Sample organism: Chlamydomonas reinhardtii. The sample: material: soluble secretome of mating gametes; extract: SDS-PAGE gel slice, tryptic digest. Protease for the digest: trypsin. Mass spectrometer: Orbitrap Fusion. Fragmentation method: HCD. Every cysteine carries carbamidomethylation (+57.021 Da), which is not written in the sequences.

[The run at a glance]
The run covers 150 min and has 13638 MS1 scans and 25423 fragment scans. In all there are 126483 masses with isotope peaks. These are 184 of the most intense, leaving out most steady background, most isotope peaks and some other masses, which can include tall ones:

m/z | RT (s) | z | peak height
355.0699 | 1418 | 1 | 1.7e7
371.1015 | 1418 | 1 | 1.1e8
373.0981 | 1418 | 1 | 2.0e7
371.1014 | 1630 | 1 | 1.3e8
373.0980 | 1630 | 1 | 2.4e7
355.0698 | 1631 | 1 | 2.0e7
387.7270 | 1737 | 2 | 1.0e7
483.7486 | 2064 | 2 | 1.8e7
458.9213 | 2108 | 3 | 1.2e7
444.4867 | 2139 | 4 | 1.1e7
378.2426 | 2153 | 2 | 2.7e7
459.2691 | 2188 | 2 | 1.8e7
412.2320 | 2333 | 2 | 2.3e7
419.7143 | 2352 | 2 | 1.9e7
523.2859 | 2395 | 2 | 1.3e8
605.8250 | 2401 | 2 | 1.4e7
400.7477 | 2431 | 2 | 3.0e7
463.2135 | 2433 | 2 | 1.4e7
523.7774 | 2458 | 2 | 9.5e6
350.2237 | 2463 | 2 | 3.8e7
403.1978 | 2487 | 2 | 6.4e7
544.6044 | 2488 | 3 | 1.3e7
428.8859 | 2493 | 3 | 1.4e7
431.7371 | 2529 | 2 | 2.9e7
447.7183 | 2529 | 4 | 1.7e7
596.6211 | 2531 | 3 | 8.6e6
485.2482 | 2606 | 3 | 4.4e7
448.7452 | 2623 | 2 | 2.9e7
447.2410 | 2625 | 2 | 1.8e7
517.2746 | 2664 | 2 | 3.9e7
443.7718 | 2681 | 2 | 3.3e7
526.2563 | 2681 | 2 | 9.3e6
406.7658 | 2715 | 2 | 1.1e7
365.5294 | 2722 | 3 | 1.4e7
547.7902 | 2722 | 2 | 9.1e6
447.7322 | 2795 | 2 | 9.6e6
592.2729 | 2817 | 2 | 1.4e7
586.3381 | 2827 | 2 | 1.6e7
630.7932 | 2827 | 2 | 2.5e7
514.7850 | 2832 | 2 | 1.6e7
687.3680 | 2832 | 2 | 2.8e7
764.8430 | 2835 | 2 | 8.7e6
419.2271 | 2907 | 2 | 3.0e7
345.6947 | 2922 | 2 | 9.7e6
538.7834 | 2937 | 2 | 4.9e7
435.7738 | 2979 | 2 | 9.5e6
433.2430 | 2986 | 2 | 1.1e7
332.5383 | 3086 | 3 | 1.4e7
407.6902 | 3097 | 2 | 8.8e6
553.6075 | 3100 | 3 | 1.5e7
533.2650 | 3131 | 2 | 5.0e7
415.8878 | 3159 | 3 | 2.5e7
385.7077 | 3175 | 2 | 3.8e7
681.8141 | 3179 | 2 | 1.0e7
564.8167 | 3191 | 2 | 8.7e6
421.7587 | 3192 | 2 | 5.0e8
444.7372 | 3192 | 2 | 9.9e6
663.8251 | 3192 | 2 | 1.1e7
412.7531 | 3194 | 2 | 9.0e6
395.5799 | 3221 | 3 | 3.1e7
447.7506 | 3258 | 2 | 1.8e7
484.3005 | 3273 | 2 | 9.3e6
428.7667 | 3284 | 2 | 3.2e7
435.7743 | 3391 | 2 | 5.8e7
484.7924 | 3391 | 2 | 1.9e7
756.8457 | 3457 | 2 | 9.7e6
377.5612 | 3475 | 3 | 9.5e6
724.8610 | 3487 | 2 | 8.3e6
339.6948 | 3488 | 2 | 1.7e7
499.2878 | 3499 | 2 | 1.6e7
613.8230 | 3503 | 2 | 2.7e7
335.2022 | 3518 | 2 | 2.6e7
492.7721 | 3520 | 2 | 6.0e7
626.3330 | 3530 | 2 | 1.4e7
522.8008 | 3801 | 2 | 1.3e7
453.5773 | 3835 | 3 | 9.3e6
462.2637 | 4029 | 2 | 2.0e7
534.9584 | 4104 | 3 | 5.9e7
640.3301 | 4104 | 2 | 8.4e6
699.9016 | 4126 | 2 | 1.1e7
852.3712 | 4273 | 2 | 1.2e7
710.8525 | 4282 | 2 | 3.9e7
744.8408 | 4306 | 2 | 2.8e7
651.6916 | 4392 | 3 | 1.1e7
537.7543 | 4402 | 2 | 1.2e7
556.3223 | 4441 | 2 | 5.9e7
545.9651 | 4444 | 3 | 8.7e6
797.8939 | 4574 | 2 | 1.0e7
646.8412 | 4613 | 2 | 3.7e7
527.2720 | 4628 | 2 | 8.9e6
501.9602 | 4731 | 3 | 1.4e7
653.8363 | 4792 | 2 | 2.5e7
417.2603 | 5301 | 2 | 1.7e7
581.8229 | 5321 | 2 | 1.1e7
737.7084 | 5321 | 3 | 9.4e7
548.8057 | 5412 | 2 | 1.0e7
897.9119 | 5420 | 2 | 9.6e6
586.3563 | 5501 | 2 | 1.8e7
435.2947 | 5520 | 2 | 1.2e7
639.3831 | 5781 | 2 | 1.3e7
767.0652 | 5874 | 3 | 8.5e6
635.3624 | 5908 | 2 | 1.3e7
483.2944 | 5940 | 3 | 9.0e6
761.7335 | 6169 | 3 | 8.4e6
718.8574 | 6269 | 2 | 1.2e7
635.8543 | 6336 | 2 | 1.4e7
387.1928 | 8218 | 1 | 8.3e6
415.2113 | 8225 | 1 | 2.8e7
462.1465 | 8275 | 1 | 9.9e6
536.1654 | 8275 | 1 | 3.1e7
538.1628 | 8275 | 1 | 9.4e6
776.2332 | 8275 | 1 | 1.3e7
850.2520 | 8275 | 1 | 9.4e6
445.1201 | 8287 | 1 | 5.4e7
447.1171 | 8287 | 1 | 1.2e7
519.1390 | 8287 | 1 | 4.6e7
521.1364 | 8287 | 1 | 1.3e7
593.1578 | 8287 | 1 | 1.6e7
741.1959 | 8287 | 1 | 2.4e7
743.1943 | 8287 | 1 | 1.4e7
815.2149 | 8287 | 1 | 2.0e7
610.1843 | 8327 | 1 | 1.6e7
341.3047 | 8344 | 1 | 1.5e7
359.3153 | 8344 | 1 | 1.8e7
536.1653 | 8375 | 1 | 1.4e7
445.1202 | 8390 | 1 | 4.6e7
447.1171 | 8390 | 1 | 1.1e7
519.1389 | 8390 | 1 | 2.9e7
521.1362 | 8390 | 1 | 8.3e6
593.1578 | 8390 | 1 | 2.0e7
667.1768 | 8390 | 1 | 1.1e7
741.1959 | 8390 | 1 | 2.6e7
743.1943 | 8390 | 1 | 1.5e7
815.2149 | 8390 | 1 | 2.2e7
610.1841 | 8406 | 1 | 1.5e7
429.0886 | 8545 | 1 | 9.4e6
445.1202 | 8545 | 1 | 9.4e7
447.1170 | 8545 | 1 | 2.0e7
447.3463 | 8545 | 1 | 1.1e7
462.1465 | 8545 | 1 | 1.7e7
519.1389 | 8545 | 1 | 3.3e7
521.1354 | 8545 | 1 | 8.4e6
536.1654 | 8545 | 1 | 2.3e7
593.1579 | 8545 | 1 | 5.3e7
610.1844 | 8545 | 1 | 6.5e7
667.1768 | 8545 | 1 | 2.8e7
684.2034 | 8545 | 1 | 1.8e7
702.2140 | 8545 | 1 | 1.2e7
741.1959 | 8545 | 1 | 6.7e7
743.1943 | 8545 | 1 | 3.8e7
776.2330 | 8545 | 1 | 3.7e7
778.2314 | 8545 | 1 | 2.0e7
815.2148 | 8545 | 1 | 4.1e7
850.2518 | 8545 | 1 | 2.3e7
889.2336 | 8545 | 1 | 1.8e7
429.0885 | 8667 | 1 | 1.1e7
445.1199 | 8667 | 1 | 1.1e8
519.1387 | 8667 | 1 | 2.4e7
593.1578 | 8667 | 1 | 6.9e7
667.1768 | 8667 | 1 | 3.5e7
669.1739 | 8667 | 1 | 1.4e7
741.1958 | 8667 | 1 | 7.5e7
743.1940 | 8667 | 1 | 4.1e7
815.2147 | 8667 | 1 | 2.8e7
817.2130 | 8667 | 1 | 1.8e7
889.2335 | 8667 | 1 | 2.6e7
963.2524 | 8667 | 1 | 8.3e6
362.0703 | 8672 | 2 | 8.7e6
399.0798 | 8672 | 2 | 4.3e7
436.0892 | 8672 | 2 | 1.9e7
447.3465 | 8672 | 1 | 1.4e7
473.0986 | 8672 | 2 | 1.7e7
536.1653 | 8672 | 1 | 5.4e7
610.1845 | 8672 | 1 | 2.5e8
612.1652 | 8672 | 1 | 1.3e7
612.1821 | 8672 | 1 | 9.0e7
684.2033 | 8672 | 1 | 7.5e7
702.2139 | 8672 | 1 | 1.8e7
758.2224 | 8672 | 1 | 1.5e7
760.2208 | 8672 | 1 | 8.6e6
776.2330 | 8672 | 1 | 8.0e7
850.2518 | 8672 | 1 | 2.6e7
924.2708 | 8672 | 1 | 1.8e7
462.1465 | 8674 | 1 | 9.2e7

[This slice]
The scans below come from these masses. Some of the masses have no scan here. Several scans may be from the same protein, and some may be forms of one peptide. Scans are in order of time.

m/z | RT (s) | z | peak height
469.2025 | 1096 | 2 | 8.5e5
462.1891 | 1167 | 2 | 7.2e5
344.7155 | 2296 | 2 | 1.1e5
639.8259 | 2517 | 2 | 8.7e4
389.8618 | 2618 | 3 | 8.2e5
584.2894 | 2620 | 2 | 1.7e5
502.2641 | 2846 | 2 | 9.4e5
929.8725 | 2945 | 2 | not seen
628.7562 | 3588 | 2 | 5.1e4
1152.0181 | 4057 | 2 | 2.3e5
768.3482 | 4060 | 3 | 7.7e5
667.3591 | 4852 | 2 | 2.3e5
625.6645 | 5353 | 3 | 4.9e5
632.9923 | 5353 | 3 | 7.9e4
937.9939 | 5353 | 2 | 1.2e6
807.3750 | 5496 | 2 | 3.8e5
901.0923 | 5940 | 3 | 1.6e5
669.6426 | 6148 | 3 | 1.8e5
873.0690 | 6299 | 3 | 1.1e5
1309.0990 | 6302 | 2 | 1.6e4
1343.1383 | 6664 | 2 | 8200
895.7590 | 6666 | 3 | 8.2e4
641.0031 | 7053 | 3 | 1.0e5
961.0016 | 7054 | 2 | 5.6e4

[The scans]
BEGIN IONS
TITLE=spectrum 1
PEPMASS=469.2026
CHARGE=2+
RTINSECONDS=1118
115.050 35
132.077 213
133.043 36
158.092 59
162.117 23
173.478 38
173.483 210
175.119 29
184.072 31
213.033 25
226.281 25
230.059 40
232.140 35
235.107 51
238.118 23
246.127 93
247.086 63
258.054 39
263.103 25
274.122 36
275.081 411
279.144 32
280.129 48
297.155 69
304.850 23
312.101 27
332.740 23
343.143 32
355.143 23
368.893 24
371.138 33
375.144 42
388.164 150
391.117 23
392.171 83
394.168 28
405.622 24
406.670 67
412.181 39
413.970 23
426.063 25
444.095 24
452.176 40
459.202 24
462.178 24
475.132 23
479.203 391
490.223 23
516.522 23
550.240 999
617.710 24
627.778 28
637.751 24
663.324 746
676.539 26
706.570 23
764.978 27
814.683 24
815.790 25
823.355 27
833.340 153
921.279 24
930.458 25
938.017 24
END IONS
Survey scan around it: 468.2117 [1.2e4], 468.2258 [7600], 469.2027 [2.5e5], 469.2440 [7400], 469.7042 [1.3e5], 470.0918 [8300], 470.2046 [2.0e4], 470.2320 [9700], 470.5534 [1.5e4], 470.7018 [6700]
Fragment assignments:
m/z 133.043: imm C(cam)
m/z 158.092: y1-NH3
m/z 175.119: y1
m/z 232.140: y2
m/z 246.127: int CL-CO
m/z 247.086: a2
m/z 258.054: b2-NH3
m/z 274.122: int CL
m/z 275.081: b2
m/z 371.138: b3-NH3
m/z 375.144: y3-NH3
m/z 388.164: b3
m/z 392.171: y3
m/z 412.181: y7++
m/z 459.202: b4
m/z 462.178: y4-NH3
m/z 479.203: y4
m/z 550.240: y5
m/z 663.324: y6
m/z 823.355: y7
Putative IDs:
* NCLASCGR, probability 99%
Source protein: fructose-bisphosphatase (CHLRE_12g510650v5, A8IKQ0)

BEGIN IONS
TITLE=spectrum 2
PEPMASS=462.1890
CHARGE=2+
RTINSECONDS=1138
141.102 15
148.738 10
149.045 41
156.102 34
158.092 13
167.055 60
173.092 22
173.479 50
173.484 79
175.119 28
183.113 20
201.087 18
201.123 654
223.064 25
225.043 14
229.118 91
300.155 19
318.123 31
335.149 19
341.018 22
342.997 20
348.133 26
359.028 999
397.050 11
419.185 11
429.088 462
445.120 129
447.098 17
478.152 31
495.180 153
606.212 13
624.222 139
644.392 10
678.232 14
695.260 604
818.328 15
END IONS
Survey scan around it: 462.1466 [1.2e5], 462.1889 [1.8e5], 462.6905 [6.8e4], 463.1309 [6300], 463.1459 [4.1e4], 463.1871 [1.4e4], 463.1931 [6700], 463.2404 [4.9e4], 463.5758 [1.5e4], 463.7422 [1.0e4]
Fragment assignments:
m/z 158.092: y1-NH3
m/z 173.092: int AE-CO
m/z 175.119: y1
m/z 201.087: int AE
m/z 201.123: a2
m/z 229.118: b2
m/z 300.155: b3
m/z 318.123: y2-NH3
m/z 335.149: y2
m/z 348.133: y5++
m/z 478.152: y3-NH3
m/z 495.180: y3
m/z 606.212: y4-H2O
m/z 624.222: y4
m/z 678.232: y5-NH3
m/z 695.260: y5
Putative IDs:
* DIAECCR, probability 99%
Source protein: Adenosine kinase (CHLRE_03g204601v5, A0A2K3DZ72)

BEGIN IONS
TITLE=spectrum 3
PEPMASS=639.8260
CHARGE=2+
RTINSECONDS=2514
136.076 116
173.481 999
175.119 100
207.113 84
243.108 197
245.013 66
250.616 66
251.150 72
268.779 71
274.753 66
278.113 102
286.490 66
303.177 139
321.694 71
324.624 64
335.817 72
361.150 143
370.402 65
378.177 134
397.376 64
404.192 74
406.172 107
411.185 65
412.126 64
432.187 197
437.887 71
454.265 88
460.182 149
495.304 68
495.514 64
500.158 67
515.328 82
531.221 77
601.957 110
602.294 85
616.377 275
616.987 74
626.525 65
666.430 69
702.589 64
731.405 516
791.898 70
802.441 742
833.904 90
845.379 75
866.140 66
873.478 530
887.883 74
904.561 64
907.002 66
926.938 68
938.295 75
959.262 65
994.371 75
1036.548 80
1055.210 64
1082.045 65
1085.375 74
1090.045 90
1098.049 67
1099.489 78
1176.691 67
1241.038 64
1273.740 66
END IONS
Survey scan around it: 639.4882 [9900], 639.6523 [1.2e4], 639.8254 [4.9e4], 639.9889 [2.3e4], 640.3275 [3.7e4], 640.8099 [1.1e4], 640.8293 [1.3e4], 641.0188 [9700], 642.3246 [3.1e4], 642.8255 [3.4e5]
Fragment assignments:
m/z 136.076: imm Y
m/z 175.119: y1
m/z 243.108: b3
m/z 303.177: y2
m/z 378.177: a4
m/z 406.172: b4
m/z 460.182: b5-NH3
m/z 515.328: y4
m/z 531.221: b6-NH3
m/z 616.377: y5
m/z 731.405: y6
m/z 802.441: y7
m/z 845.379: b9-H2O
m/z 873.478: y8
m/z 1036.548: y9
Putative IDs:
* AGNYAAN[Deamidated]TVIQR, probability 99%
Source protein: Adenosine kinase (CHLRE_03g204601v5, A0A2K3DZ72)

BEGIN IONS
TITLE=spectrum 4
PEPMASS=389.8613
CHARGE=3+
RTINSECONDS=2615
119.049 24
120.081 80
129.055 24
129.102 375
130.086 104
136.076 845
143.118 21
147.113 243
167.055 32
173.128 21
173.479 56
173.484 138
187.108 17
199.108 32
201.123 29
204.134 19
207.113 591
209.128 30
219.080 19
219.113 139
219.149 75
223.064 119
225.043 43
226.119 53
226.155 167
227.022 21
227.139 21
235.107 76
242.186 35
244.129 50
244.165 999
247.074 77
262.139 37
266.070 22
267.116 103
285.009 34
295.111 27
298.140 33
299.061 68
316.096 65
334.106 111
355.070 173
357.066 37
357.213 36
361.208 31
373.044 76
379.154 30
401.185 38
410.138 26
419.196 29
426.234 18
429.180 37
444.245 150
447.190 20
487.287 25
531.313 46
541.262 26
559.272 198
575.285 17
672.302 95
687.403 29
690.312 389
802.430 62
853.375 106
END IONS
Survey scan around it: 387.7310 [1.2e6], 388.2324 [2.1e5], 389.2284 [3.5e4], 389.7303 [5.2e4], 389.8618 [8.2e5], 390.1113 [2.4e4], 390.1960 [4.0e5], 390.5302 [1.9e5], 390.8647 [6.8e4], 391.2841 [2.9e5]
Fragment assignments:
m/z 129.102: y1-H2O
m/z 130.086: y1-NH3
m/z 136.076: imm Y
m/z 147.113: y1
m/z 173.128: int SL-CO
m/z 201.123: int SL
m/z 207.113: a2
m/z 219.080: int MD-CO
m/z 226.155: y2-H2O
m/z 227.139: y2-NH3
m/z 235.107: b2
m/z 242.186: int LK
m/z 244.129: int KD
m/z 244.165: y2
m/z 247.074: int MD
m/z 267.116: int YM-CO
m/z 295.111: int YM
m/z 316.096: int MDS-H2O
m/z 334.106: int MDS
m/z 357.213: int LKD
m/z 410.138: int YMD
m/z 444.245: int DSLK
m/z 447.190: int MDSL
m/z 487.287: y4
m/z 687.403: y6
m/z 802.430: y7
Putative IDs:
* AYMDSLKDPK, probability 99%
Source protein: fructose-bisphosphatase (CHLRE_12g510650v5, A8IKQ0)

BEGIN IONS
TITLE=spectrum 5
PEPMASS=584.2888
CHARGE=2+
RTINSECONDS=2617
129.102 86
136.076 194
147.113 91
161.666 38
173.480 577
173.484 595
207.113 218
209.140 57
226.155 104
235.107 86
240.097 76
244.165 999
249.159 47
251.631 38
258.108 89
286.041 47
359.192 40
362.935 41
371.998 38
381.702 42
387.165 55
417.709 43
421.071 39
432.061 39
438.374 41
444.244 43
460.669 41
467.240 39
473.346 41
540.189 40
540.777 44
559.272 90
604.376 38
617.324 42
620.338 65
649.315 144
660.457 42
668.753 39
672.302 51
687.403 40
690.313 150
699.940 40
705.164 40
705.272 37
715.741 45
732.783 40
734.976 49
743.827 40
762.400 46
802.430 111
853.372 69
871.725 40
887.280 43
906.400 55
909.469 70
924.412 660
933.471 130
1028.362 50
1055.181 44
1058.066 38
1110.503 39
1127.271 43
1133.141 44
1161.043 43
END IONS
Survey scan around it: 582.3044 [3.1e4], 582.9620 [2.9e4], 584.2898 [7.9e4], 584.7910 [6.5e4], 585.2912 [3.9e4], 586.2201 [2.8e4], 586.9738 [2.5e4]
Same neutral mass as scan 4, in a different charge state and at about the same time. The peaks in common include that scan's b2, y1, y2, y6 and y7.
Fragment assignments:
m/z 129.102: y1-H2O
m/z 136.076: imm Y
m/z 147.113: y1
m/z 207.113: a2
m/z 226.155: y2-H2O
m/z 235.107: b2
m/z 244.165: y2
m/z 359.192: y3
m/z 444.244: int DSLK
m/z 467.240: y8++
m/z 687.403: y6
m/z 802.430: y7
m/z 906.400: b8-H2O
m/z 924.412: b8
m/z 933.471: y8
Putative IDs:
* AYMDSLKDPK, probability 99%
Source protein: fructose-bisphosphatase (CHLRE_12g510650v5, A8IKQ0)

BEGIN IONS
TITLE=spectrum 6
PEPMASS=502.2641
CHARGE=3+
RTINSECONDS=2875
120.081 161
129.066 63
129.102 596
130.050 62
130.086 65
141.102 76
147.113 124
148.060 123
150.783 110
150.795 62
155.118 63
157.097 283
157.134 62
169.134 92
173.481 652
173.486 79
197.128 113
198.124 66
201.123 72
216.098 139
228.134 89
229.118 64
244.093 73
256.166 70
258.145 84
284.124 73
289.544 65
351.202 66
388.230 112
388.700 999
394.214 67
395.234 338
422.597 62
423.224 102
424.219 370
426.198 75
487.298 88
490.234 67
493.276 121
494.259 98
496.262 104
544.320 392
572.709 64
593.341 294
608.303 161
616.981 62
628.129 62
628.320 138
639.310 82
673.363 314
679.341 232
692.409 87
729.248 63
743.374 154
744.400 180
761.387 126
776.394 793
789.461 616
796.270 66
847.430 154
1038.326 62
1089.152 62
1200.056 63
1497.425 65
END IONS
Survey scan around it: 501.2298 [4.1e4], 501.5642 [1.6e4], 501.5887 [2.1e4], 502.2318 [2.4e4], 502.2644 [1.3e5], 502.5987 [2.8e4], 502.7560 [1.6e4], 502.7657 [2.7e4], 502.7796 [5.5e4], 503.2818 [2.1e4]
Fragment assignments:
m/z 388.230: y3
m/z 423.224: y8++
m/z 487.298: y4
m/z 490.234: b4
m/z 496.262: prec-H2O+++
m/z 544.320: y5
m/z 673.363: y6
m/z 743.374: b7-H2O
m/z 744.400: y7
m/z 761.387: b7
Putative IDs:
* KMTEVATAEGVNVR, probability 99%
Source protein: Adenosine kinase (CHLRE_03g204601v5, A0A2K3DZ72)
Probable second peptide in the scan: GVAPADAAGFK, 2+, precursor 502.26. Ions: y1 147.113, b2 157.097, b3 228.134, y3 351.202, y5 493.276, y6 608.303, y7 679.341, y8 776.394, y9 847.430

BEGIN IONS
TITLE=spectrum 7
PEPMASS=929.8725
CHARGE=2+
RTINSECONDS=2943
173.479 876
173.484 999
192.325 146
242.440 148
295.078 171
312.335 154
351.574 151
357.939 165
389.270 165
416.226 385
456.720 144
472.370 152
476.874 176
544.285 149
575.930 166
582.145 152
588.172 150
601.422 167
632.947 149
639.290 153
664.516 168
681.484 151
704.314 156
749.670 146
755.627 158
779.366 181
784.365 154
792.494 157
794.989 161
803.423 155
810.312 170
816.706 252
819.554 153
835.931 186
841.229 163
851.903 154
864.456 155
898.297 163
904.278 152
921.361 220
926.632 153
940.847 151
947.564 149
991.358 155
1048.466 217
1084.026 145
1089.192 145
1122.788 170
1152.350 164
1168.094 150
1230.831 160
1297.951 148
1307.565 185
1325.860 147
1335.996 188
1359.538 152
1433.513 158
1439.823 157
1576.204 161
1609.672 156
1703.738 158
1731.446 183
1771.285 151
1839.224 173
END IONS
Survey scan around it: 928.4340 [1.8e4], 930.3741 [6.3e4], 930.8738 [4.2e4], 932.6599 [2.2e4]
Fragment assignments:
m/z 295.078: b2
m/z 416.226: y4
m/z 544.285: y5
m/z 704.314: y6
m/z 921.361: prec-NH3++
m/z 1048.466: y9
m/z 1307.565: y11
Putative IDs:
* M[Oxidation]M[Oxidation]EQCVMNVCQPGSR, probability 90%
Source protein: fructose-bisphosphatase (CHLRE_12g510650v5, A8IKQ0)

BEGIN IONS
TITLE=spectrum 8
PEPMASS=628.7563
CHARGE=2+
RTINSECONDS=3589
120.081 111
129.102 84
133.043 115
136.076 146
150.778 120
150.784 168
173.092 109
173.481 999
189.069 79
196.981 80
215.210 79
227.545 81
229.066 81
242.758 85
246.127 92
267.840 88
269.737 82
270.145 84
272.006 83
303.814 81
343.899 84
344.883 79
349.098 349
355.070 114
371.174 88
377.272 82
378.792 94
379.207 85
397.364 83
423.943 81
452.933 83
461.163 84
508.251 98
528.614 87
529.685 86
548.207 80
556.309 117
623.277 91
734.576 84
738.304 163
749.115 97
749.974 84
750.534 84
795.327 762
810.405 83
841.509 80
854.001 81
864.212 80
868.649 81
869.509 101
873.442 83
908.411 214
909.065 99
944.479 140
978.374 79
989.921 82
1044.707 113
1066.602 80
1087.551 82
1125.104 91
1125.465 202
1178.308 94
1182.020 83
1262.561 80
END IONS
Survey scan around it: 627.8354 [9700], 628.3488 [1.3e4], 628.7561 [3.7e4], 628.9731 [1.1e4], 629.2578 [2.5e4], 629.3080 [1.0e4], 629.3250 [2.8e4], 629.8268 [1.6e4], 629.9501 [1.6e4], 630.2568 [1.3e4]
Fragment assignments:
m/z 120.081: imm F
m/z 133.043: imm C(cam)
m/z 189.069: b2
m/z 349.098: b3
m/z 379.207: y3
m/z 508.251: y4
m/z 623.277: y5
m/z 738.304: y6
m/z 795.327: y7
m/z 908.411: y8
m/z 1125.465: y10
Putative IDs:
* MGCIGDDEFGR, probability 99%
Source protein: Adenosine kinase (CHLRE_03g204601v5, A0A2K3DZ72)

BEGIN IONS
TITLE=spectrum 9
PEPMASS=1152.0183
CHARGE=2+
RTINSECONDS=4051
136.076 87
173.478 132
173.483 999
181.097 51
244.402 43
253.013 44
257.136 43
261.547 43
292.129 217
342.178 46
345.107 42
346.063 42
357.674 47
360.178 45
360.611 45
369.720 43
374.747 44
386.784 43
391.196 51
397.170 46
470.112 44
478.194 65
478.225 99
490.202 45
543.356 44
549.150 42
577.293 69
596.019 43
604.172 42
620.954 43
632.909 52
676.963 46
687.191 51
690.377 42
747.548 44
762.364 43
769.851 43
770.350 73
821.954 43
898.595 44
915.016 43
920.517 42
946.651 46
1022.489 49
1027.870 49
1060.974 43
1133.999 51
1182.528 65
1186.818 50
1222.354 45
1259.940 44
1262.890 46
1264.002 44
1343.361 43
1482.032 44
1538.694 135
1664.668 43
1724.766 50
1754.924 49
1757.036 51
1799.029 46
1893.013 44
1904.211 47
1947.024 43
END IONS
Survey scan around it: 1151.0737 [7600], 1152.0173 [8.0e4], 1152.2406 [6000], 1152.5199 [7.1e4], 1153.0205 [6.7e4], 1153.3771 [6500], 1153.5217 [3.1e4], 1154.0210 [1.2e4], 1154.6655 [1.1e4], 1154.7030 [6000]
Fragment assignments:
m/z 136.076: imm Y
m/z 292.129: b2
m/z 391.196: b3
m/z 478.225: y4
m/z 577.293: y5
m/z 690.377: y6
m/z 769.851: y14++
m/z 770.350: y14++ M+1
m/z 1022.489: y9
m/z 1182.528: y10
m/z 1538.694: y14
Putative IDs:
* YQVDASTPTGTCATCIVSSER, probability 90%
Source protein: Adenosine kinase (CHLRE_03g204601v5, A0A2K3DZ72)

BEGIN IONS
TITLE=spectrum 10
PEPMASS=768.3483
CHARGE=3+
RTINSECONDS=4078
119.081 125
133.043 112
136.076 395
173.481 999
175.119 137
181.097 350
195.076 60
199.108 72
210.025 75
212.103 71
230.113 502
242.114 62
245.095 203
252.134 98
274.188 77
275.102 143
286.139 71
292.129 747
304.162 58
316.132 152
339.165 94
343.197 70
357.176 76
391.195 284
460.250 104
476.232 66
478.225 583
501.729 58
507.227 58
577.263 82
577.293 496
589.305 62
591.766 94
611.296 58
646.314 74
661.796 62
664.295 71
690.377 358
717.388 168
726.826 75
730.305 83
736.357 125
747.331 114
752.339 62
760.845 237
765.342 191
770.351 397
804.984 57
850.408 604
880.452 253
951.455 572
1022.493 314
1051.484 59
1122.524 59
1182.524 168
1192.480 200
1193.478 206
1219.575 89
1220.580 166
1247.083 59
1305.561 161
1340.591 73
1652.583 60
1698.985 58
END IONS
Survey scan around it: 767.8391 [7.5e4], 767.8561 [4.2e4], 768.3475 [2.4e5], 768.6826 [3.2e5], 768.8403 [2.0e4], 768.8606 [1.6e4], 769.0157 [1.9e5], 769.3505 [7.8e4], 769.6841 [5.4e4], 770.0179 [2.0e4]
Same neutral mass as scan 9, at another charge and at about the same time. Shared peaks include scan 9's b2, b3, y4, y5, y6, y9 and y10.
Fragment assignments:
m/z 133.043: imm C(cam)
m/z 136.076: imm Y
m/z 175.119: y1
m/z 181.097: int TP-H2O
m/z 199.108: int TP
m/z 275.102: b2-NH3
m/z 286.139: int VDA
m/z 292.129: b2
m/z 304.162: y2
m/z 357.176: int ASTP
m/z 391.195: b3
m/z 476.232: y8++
m/z 478.225: y4
m/z 577.263: b5
m/z 577.293: y5
m/z 591.766: y10++
m/z 661.796: y12-H2O++
m/z 664.295: b6
m/z 690.377: y6
m/z 747.331: b7-H2O
m/z 760.845: y14-H2O++
m/z 765.342: b7
m/z 850.408: y7
m/z 951.455: y8
m/z 1022.493: y9
m/z 1182.524: y10
m/z 1340.591: y12
Putative IDs:
* YQVDASTPTGTCATCIVSSER, probability 99%
Source protein: Adenosine kinase (CHLRE_03g204601v5, A0A2K3DZ72)

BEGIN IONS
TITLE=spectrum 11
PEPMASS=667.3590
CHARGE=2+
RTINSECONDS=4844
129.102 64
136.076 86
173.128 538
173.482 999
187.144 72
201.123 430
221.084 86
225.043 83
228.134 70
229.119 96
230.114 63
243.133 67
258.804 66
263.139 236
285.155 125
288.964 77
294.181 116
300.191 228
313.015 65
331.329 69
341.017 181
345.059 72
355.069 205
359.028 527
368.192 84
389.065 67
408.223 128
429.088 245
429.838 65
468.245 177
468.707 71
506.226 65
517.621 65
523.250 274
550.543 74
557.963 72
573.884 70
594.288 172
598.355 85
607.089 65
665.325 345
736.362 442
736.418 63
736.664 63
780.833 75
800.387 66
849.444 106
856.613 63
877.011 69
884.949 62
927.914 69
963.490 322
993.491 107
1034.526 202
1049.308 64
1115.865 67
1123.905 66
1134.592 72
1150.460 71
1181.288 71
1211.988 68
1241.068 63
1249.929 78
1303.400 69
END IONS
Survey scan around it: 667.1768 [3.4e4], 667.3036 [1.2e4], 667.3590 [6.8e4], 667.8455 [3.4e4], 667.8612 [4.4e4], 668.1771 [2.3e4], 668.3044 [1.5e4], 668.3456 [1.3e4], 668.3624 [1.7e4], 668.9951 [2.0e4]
Fragment assignments:
m/z 129.102: y1-H2O
m/z 173.128: a2
m/z 201.123: b2
m/z 285.155: int VAN
m/z 294.181: y2
m/z 300.191: b3
m/z 408.223: y3
m/z 468.245: b5-NH3
m/z 506.226: y4-NH3
m/z 523.250: y4
m/z 594.288: y5
m/z 598.355: b6
m/z 665.325: y6
m/z 736.362: y7
m/z 849.444: y8
m/z 963.490: y9
m/z 1034.526: y10
Putative IDs:
* SLVANLAAAN[Deamidated]NFK, probability 95%
Source protein: Adenosine kinase (CHLRE_03g204601v5, A0A2K3DZ72)

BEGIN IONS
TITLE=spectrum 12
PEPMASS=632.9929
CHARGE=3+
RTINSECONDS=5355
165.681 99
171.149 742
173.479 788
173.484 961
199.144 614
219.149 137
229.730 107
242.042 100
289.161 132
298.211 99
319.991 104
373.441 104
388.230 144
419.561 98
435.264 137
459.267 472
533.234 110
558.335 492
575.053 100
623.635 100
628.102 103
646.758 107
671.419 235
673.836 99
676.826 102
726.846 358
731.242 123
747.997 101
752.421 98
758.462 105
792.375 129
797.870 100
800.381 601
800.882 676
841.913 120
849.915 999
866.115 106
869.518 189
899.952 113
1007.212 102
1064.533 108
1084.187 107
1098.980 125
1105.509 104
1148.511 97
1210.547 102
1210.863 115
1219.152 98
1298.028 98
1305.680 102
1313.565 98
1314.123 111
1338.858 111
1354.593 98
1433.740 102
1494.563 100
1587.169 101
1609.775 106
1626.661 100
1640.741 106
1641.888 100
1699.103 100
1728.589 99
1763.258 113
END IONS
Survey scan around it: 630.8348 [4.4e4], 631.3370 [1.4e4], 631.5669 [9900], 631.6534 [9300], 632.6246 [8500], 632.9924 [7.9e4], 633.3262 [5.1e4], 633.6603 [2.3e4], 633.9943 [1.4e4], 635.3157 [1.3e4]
Fragment assignments:
m/z 171.149: a2
m/z 199.144: b2
m/z 289.161: y3
m/z 298.211: b3
m/z 388.230: y4
m/z 435.264: y9++
m/z 459.267: y5
m/z 558.335: y6
m/z 671.419: y7
m/z 726.846: y14++
m/z 800.381: y15++
m/z 800.882: y15++ M+1
m/z 849.915: y16++
m/z 869.518: y9
Putative IDs:
* VVVFTQGCDPTIVAVGGR + a sodium ion in place of a proton (+21.982 Da) (site open), probability 90%
Source protein: Adenosine kinase (CHLRE_03g204601v5, A0A2K3DZ72)

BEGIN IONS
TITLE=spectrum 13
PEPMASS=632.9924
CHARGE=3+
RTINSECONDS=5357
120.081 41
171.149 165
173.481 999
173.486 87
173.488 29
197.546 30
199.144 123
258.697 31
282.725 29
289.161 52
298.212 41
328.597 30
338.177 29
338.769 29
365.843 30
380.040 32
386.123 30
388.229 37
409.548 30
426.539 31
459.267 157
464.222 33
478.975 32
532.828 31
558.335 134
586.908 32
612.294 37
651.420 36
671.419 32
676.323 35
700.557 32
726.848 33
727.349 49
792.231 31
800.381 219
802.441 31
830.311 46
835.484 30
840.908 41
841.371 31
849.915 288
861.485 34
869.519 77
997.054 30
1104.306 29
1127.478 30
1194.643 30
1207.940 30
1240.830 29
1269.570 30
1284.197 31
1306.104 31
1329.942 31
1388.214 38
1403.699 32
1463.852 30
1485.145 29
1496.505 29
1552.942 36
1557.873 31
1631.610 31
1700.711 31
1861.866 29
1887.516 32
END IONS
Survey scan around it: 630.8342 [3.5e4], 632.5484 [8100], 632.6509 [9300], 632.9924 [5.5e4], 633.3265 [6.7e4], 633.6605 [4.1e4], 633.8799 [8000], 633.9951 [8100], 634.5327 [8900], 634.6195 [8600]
The same precursor as scan 12 and at about the same time. Recurring here: scan 12's y4, y5, y6, y7, y9, y14++, y15++ and y16++.
Fragment assignments:
m/z 120.081: imm F
m/z 171.149: a2
m/z 199.144: b2
m/z 289.161: y3
m/z 298.212: b3
m/z 388.229: y4
m/z 459.267: y5
m/z 558.335: y6
m/z 612.294: y12++
m/z 671.419: y7
m/z 676.323: y13++
m/z 726.848: y14++
m/z 727.349: y14++ M+1
m/z 800.381: y15++
m/z 840.908: y16-H2O++
m/z 849.915: y16++
m/z 869.519: y9
Putative IDs:
* VVVFTQGCDPTIVAVGGR plus a sodium ion in place of a proton (+21.982 Da), site not determined, probability 90%
Source protein: Adenosine kinase (CHLRE_03g204601v5, A0A2K3DZ72)

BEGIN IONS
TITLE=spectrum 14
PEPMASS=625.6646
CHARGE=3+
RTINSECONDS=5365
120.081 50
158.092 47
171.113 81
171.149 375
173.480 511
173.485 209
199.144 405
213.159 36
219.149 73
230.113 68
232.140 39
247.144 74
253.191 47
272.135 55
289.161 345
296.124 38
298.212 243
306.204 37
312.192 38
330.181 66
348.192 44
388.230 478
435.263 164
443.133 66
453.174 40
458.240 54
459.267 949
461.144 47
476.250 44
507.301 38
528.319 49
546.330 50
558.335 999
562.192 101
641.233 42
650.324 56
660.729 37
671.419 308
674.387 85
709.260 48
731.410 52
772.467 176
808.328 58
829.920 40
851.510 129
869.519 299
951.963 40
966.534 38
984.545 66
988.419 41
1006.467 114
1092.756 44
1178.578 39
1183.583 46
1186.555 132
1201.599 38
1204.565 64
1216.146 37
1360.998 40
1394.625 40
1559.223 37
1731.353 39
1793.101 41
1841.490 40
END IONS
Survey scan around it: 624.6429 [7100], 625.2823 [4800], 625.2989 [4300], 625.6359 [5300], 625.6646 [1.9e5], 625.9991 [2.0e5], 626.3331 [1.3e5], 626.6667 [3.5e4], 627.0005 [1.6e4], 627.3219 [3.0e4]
Against scan 13, the neutral mass is about 21.98 Da lighter. The peaks in common include scan 13's b2, b3, y3, y4, y5, y6, y7 and y9.
Fragment assignments:
m/z 120.081: imm F
m/z 158.092: y1-NH3
m/z 171.113: int VA
m/z 171.149: a2
m/z 199.144: b2
m/z 213.159: int IV
m/z 219.149: int VF-CO
m/z 230.113: int TQ
m/z 232.140: y2
m/z 247.144: int VF
m/z 272.135: y3-NH3
m/z 289.161: y3
m/z 298.212: b3
m/z 312.192: int PTI
m/z 330.181: int VFT-H2O
m/z 348.192: int VFT
m/z 388.230: y4
m/z 435.263: y9++
m/z 459.267: y5
m/z 461.144: int QGCD
m/z 476.250: int VFTQ
m/z 528.319: b5-H2O
m/z 546.330: b5
m/z 558.335: y6
m/z 671.419: y7
m/z 674.387: b6
m/z 731.410: b7
m/z 772.467: y8
m/z 829.920: y16-H2O++
m/z 851.510: y9-H2O
m/z 869.519: y9
m/z 966.534: y10-H2O
m/z 984.545: y10
m/z 1006.467: b9
m/z 1183.583: y12-H2O
m/z 1186.555: b11-H2O
m/z 1201.599: y12
m/z 1204.565: b11
Putative IDs:
* VVVFTQGCDPTIVAVGGR, probability 99%
Source protein: Adenosine kinase (CHLRE_03g204601v5, A0A2K3DZ72)

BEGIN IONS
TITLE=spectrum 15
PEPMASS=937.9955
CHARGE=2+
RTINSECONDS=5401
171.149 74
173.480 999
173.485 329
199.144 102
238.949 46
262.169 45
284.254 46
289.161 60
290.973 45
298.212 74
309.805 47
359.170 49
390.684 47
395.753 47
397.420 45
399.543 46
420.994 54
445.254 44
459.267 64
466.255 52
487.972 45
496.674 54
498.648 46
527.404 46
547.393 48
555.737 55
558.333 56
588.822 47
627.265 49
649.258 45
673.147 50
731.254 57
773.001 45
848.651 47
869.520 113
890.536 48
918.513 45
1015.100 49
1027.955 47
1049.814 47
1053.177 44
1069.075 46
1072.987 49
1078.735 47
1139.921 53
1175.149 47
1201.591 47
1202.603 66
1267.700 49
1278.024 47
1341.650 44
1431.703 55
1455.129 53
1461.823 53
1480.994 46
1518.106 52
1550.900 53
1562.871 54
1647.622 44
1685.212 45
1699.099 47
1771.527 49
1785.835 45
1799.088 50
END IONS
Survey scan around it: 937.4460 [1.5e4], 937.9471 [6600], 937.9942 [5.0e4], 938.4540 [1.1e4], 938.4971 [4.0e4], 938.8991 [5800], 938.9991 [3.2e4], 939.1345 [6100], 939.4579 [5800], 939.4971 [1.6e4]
The same neutral mass as scan 14, at another charge. The peaks in common include scan 14's b2, b3, y3, y5, y6, y9 and y12.
Fragment assignments:
m/z 171.149: a2
m/z 199.144: b2
m/z 289.161: y3
m/z 298.212: b3
m/z 459.267: y5
m/z 558.333: y6
m/z 869.520: y9
m/z 1201.591: y12
m/z 1202.603: y12 M+1
Putative IDs:
* VVVFTQGCDPTIVAVGGR, probability 90%
Source protein: Adenosine kinase (CHLRE_03g204601v5, A0A2K3DZ72)

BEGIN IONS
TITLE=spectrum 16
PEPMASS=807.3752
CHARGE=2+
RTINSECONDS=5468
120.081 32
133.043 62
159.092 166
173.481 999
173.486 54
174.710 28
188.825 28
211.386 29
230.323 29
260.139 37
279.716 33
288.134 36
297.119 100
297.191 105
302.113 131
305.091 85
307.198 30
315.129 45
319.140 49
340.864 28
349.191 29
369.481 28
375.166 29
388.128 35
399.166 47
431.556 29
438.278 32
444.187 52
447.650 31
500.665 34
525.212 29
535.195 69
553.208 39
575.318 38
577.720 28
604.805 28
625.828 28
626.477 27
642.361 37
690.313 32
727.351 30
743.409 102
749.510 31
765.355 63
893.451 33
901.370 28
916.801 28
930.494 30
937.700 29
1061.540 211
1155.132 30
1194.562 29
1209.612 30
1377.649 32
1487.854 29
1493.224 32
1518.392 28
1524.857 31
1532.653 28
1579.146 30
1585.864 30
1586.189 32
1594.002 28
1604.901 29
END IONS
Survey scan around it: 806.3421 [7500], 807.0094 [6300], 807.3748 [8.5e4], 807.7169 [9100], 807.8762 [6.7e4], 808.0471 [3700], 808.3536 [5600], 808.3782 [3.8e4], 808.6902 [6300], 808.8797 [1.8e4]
Fragment assignments:
m/z 120.081: imm F
m/z 133.043: imm C(cam)
m/z 159.092: imm W
m/z 297.191: int PAK
m/z 302.113: y2-NH3
m/z 305.091: b3
m/z 319.140: y2
m/z 388.128: b4-H2O
m/z 525.212: a5
m/z 535.195: b5-H2O
m/z 553.208: b5
m/z 604.805: y10++
m/z 642.361: int PAKPTF
m/z 765.355: y6
m/z 893.451: y7
m/z 1061.540: y9
m/z 1194.562: b11
Putative IDs:
* SGCTFPAKPTFTWN, probability 99%
Source protein: Adenosine kinase (CHLRE_03g204601v5, A0A2K3DZ72)

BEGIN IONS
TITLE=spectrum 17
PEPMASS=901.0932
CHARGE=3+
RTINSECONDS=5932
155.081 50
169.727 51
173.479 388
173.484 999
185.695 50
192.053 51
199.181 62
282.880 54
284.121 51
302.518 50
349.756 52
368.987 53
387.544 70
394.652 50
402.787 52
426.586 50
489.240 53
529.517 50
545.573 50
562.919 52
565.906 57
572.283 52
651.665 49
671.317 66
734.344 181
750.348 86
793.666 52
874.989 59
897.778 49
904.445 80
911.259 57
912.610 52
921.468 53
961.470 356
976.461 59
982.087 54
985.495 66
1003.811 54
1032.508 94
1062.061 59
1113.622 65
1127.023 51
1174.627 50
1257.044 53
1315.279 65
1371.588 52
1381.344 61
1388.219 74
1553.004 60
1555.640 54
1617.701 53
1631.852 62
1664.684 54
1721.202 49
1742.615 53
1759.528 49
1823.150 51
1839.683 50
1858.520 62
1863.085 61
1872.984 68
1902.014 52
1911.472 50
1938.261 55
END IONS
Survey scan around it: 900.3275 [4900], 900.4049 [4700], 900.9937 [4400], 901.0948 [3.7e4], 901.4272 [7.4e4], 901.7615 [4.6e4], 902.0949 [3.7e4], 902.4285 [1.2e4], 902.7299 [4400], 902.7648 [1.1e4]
Fragment assignments:
m/z 199.181: a2
m/z 489.240: y4
m/z 572.283: y5-H2O
m/z 734.344: y7
m/z 750.348: b6
m/z 904.445: y9
m/z 961.470: y10
m/z 976.461: y19++
m/z 1032.508: y11
Putative IDs:
* LLYECAPM[Oxidation]SFIAEQAGGLGSTGQER, probability 90%
Source protein: fructose-bisphosphatase (CHLRE_12g510650v5, A8IKQ0)

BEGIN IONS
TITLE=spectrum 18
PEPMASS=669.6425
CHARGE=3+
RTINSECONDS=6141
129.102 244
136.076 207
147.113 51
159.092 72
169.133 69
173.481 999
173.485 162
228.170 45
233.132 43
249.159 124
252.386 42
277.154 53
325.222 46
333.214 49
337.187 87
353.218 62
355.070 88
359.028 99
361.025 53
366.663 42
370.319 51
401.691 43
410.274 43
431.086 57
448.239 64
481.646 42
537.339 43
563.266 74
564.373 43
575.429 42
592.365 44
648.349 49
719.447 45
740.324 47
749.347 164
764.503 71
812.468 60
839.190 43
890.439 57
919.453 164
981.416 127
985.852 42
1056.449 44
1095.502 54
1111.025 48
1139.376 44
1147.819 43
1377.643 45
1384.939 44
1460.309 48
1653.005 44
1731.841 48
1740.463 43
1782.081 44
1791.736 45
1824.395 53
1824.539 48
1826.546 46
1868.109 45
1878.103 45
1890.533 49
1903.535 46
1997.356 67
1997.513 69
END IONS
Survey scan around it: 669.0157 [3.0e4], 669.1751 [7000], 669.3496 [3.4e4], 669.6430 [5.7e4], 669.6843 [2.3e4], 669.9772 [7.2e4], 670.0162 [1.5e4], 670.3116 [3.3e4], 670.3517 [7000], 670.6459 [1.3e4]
Fragment assignments:
m/z 129.102: y1-H2O
m/z 136.076: imm Y
m/z 147.113: y1
m/z 159.092: imm W
m/z 228.170: y2-H2O
m/z 249.159: a2
m/z 277.154: b2
m/z 333.214: y3
m/z 366.663: y6-NH3++
m/z 448.239: y4
m/z 563.266: y5
m/z 740.324: y13-NH3++
m/z 749.347: y6
m/z 919.453: y8
Putative IDs:
* IYSFNEGNYGLWDDSVK, probability 90%
Source protein: fructose-bisphosphatase (CHLRE_12g510650v5, A8IKQ0)

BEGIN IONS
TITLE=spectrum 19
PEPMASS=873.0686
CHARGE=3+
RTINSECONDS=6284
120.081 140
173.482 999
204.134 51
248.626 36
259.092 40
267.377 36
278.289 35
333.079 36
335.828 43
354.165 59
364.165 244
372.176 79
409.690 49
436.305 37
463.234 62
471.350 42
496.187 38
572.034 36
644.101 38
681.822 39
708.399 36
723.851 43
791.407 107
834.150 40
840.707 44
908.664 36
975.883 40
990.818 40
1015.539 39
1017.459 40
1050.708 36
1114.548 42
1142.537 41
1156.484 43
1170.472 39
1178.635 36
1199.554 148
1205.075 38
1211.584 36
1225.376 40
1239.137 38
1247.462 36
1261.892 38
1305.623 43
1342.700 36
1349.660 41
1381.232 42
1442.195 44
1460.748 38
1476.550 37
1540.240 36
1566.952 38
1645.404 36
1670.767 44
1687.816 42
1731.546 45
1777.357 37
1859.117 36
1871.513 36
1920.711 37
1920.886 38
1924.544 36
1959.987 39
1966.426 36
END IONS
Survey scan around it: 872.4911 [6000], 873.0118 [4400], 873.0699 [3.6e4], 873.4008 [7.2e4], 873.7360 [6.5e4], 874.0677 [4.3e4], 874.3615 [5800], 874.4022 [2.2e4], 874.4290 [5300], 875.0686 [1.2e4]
Fragment assignments:
m/z 120.081: imm F
m/z 204.134: y2
m/z 259.092: b2
m/z 354.165: b3-H2O
m/z 364.165: y3
m/z 372.176: b3
m/z 463.234: y4
m/z 791.407: y7
m/z 1142.537: y10
m/z 1199.554: y11
m/z 1670.767: y16-H2O
Putative IDs:
* EELVDTNGAGDAFVGGFM[Oxidation]SQLVCGK, probability 90%
Source protein: Adenosine kinase (CHLRE_03g204601v5, A0A2K3DZ72)

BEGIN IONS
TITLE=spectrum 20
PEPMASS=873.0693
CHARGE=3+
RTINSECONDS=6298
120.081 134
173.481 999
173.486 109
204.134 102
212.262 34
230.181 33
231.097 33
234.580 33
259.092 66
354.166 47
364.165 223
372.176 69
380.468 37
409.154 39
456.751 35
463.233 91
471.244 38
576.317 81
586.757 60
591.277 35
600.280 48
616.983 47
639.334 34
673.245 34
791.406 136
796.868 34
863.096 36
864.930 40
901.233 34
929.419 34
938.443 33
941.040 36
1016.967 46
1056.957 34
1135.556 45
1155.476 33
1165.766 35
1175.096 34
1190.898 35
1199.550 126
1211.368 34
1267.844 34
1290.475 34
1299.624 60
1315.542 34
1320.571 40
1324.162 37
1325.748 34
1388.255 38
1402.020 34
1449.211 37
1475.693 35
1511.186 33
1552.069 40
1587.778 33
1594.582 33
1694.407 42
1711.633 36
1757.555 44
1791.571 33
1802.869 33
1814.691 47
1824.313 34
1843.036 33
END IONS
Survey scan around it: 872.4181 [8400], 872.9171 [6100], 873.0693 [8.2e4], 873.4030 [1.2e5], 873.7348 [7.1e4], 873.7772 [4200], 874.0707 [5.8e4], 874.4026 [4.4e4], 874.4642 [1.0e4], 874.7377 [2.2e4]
The same precursor as scan 19 and at about the same time. Shared peaks include scan 19's b2, b3, y2, y3, y4, y7 and y11.
Fragment assignments:
m/z 120.081: imm F
m/z 204.134: y2
m/z 231.097: a2
m/z 259.092: b2
m/z 354.166: b3-H2O
m/z 364.165: y3
m/z 372.176: b3
m/z 409.154: int GGFM[Oxidation]
m/z 463.233: y4
m/z 471.244: b4
m/z 576.317: y5
m/z 591.277: y11-H2O++
m/z 600.280: y11++
m/z 791.406: y7
m/z 929.419: b9
m/z 938.443: y8
m/z 1135.556: y11-CH4SO
m/z 1155.476: b12-NH3
m/z 1199.550: y11
Putative IDs:
* EELVDTNGAGDAFVGGFM[Oxidation]SQLVCGK, probability 99%
Source protein: Adenosine kinase (CHLRE_03g204601v5, A0A2K3DZ72)

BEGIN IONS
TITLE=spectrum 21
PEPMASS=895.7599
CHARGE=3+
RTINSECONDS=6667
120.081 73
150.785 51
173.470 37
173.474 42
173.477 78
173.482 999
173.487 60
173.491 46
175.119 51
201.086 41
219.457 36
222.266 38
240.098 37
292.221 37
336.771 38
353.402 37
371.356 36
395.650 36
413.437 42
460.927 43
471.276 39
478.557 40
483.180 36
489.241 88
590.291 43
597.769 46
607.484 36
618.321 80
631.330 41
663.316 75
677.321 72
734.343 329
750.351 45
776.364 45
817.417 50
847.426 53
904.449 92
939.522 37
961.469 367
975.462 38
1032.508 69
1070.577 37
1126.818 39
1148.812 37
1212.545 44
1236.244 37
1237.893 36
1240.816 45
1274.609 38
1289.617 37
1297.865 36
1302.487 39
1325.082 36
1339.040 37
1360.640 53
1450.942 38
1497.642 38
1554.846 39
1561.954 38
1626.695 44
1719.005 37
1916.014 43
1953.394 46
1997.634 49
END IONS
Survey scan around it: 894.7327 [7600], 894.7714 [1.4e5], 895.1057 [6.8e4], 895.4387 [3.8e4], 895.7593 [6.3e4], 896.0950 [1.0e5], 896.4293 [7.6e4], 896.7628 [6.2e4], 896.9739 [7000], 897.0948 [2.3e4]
Relative to scan 17, the neutral mass is about 16.00 Da lighter. Recurring here: scan 17's b6, y4, y7, y9, y10 and y11.
Fragment assignments:
m/z 120.081: imm F
m/z 175.119: y1
m/z 489.241: y4
m/z 590.291: y5
m/z 677.321: y6
m/z 734.343: y7
m/z 750.351: b6
m/z 847.426: y8
m/z 904.449: y9
m/z 961.469: y10
m/z 1032.508: y11
m/z 1212.545: b10
m/z 1289.617: y13
m/z 1360.640: y14
Putative IDs:
* LLYECAPMSFIAEQAGGLGSTGQER, probability 99%
Source protein: fructose-bisphosphatase (CHLRE_12g510650v5, A8IKQ0)

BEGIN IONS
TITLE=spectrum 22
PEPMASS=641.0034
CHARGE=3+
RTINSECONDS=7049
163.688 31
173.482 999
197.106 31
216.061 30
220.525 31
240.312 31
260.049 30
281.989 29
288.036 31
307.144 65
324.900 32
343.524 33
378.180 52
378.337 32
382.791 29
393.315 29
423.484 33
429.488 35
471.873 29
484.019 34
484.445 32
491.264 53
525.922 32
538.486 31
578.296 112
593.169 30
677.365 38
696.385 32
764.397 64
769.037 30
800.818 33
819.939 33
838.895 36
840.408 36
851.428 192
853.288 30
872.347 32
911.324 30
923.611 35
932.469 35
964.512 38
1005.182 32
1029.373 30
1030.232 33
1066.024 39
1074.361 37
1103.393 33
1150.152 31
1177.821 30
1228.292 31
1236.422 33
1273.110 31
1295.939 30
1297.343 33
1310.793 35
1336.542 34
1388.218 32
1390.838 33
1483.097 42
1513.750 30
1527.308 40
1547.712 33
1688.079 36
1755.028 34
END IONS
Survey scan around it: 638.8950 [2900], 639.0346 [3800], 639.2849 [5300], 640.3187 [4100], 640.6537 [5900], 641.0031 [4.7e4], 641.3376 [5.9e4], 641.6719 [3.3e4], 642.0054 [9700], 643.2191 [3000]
Fragment assignments:
m/z 307.144: y2
m/z 378.180: y3
m/z 491.264: y4
m/z 578.296: y5
m/z 677.365: y6
m/z 764.397: y7
m/z 840.408: b9-H2O
m/z 851.428: y8
m/z 964.512: y9
Putative IDs:
* GTIDGELATVISSVSLACK, probability 90%
Source protein: fructose-bisphosphatase (CHLRE_12g510650v5, A8IKQ0)

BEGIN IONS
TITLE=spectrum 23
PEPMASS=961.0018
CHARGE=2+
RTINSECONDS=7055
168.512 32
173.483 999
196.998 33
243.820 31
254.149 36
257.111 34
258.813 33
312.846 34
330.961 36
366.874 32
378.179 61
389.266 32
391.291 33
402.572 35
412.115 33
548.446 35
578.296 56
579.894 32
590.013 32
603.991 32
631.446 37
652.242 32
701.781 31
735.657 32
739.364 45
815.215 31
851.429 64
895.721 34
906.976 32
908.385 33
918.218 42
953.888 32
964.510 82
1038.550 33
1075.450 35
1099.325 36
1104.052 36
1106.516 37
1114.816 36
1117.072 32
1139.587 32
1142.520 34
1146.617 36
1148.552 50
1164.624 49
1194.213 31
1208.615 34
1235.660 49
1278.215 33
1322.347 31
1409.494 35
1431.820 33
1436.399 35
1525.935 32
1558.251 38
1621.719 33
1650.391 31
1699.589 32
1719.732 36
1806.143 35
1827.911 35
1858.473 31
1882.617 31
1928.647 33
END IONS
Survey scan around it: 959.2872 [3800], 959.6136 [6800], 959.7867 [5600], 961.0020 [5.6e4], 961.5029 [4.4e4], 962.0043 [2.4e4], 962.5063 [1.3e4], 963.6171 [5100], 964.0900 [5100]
The same neutral mass as scan 22, at another charge and at about the same time. The peaks in common include that scan's y3, y5, y8 and y9.
Fragment assignments:
m/z 254.149: b3-H2O
m/z 378.179: y3
m/z 578.296: y5
m/z 739.364: b8-H2O
m/z 851.429: y8
m/z 964.510: y9
m/z 1139.587: b12-H2O
m/z 1146.617: y11-H2O
m/z 1164.624: y11
m/z 1235.660: y12
Putative IDs:
* GTIDGELATVISSVSLACK, probability 90%
Source protein: fructose-bisphosphatase (CHLRE_12g510650v5, A8IKQ0)

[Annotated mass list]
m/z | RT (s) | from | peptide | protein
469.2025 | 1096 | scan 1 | NCLASCGR | fructose-bisphosphatase (A8IKQ0)
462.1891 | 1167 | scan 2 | DIAECCR | Adenosine kinase (A0A2K3DZ72)
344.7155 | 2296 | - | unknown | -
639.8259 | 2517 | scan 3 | AGNYAAN[Deamidated]TVIQR | Adenosine kinase (A0A2K3DZ72)
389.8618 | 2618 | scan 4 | AYMDSLKDPK | fructose-bisphosphatase (A8IKQ0)
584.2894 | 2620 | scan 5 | AYMDSLKDPK | fructose-bisphosphatase (A8IKQ0)
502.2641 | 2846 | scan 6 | KMTEVATAEGVNVR | Adenosine kinase (A0A2K3DZ72)
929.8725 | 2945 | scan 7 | M[Oxidation]M[Oxidation]EQCVMNVCQPGSR | fructose-bisphosphatase (A8IKQ0)
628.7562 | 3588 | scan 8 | MGCIGDDEFGR | Adenosine kinase (A0A2K3DZ72)
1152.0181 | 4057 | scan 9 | YQVDASTPTGTCATCIVSSER | Adenosine kinase (A0A2K3DZ72)
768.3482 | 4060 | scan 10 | YQVDASTPTGTCATCIVSSER | Adenosine kinase (A0A2K3DZ72)
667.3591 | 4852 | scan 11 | SLVANLAAAN[Deamidated]NFK | Adenosine kinase (A0A2K3DZ72)
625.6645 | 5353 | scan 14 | VVVFTQGCDPTIVAVGGR | Adenosine kinase (A0A2K3DZ72)
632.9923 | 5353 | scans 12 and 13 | VVVFTQGCDPTIVAVGGR, carrying a sodium ion in place of a proton (+21.982 Da) at an undetermined site | Adenosine kinase (A0A2K3DZ72)
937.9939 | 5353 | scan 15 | VVVFTQGCDPTIVAVGGR | Adenosine kinase (A0A2K3DZ72)
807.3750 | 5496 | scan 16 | SGCTFPAKPTFTWN | Adenosine kinase (A0A2K3DZ72)
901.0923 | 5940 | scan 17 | LLYECAPM[Oxidation]SFIAEQAGGLGSTGQER | fructose-bisphosphatase (A8IKQ0)
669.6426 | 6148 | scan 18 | IYSFNEGNYGLWDDSVK | fructose-bisphosphatase (A8IKQ0)
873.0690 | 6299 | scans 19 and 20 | EELVDTNGAGDAFVGGFM[Oxidation]SQLVCGK | Adenosine kinase (A0A2K3DZ72)
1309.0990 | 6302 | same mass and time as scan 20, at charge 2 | EELVDTNGAGDAFVGGFM[Oxidation]SQLVCGK | Adenosine kinase (A0A2K3DZ72)
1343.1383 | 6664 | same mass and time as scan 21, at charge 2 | LLYECAPMSFIAEQAGGLGSTGQER | fructose-bisphosphatase (A8IKQ0)
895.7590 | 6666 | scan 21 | LLYECAPMSFIAEQAGGLGSTGQER | fructose-bisphosphatase (A8IKQ0)
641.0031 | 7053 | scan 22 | GTIDGELATVISSVSLACK | fructose-bisphosphatase (A8IKQ0)
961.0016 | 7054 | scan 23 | GTIDGELATVISSVSLACK | fructose-bisphosphatase (A8IKQ0)

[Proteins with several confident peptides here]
- Scans 1, 4, 5, 7, 17, 18, 21, 22 and 23: 6 peptides of fructose-bisphosphatase (CHLRE_12g510650v5, A8IKQ0). These scans cover residues 92-110, 151-158, 224-238, 288-314 and 358-382 of its 415 residues.
- Scans 2, 3, 6, 8, 9, 10, 11, 12, 13, 14, 15, 16, 19 and 20: 9 peptides of Adenosine kinase (CHLRE_03g204601v5, A0A2K3DZ72). These scans cover residues 1-59, 176-193 and 205-262 of its 262 residues.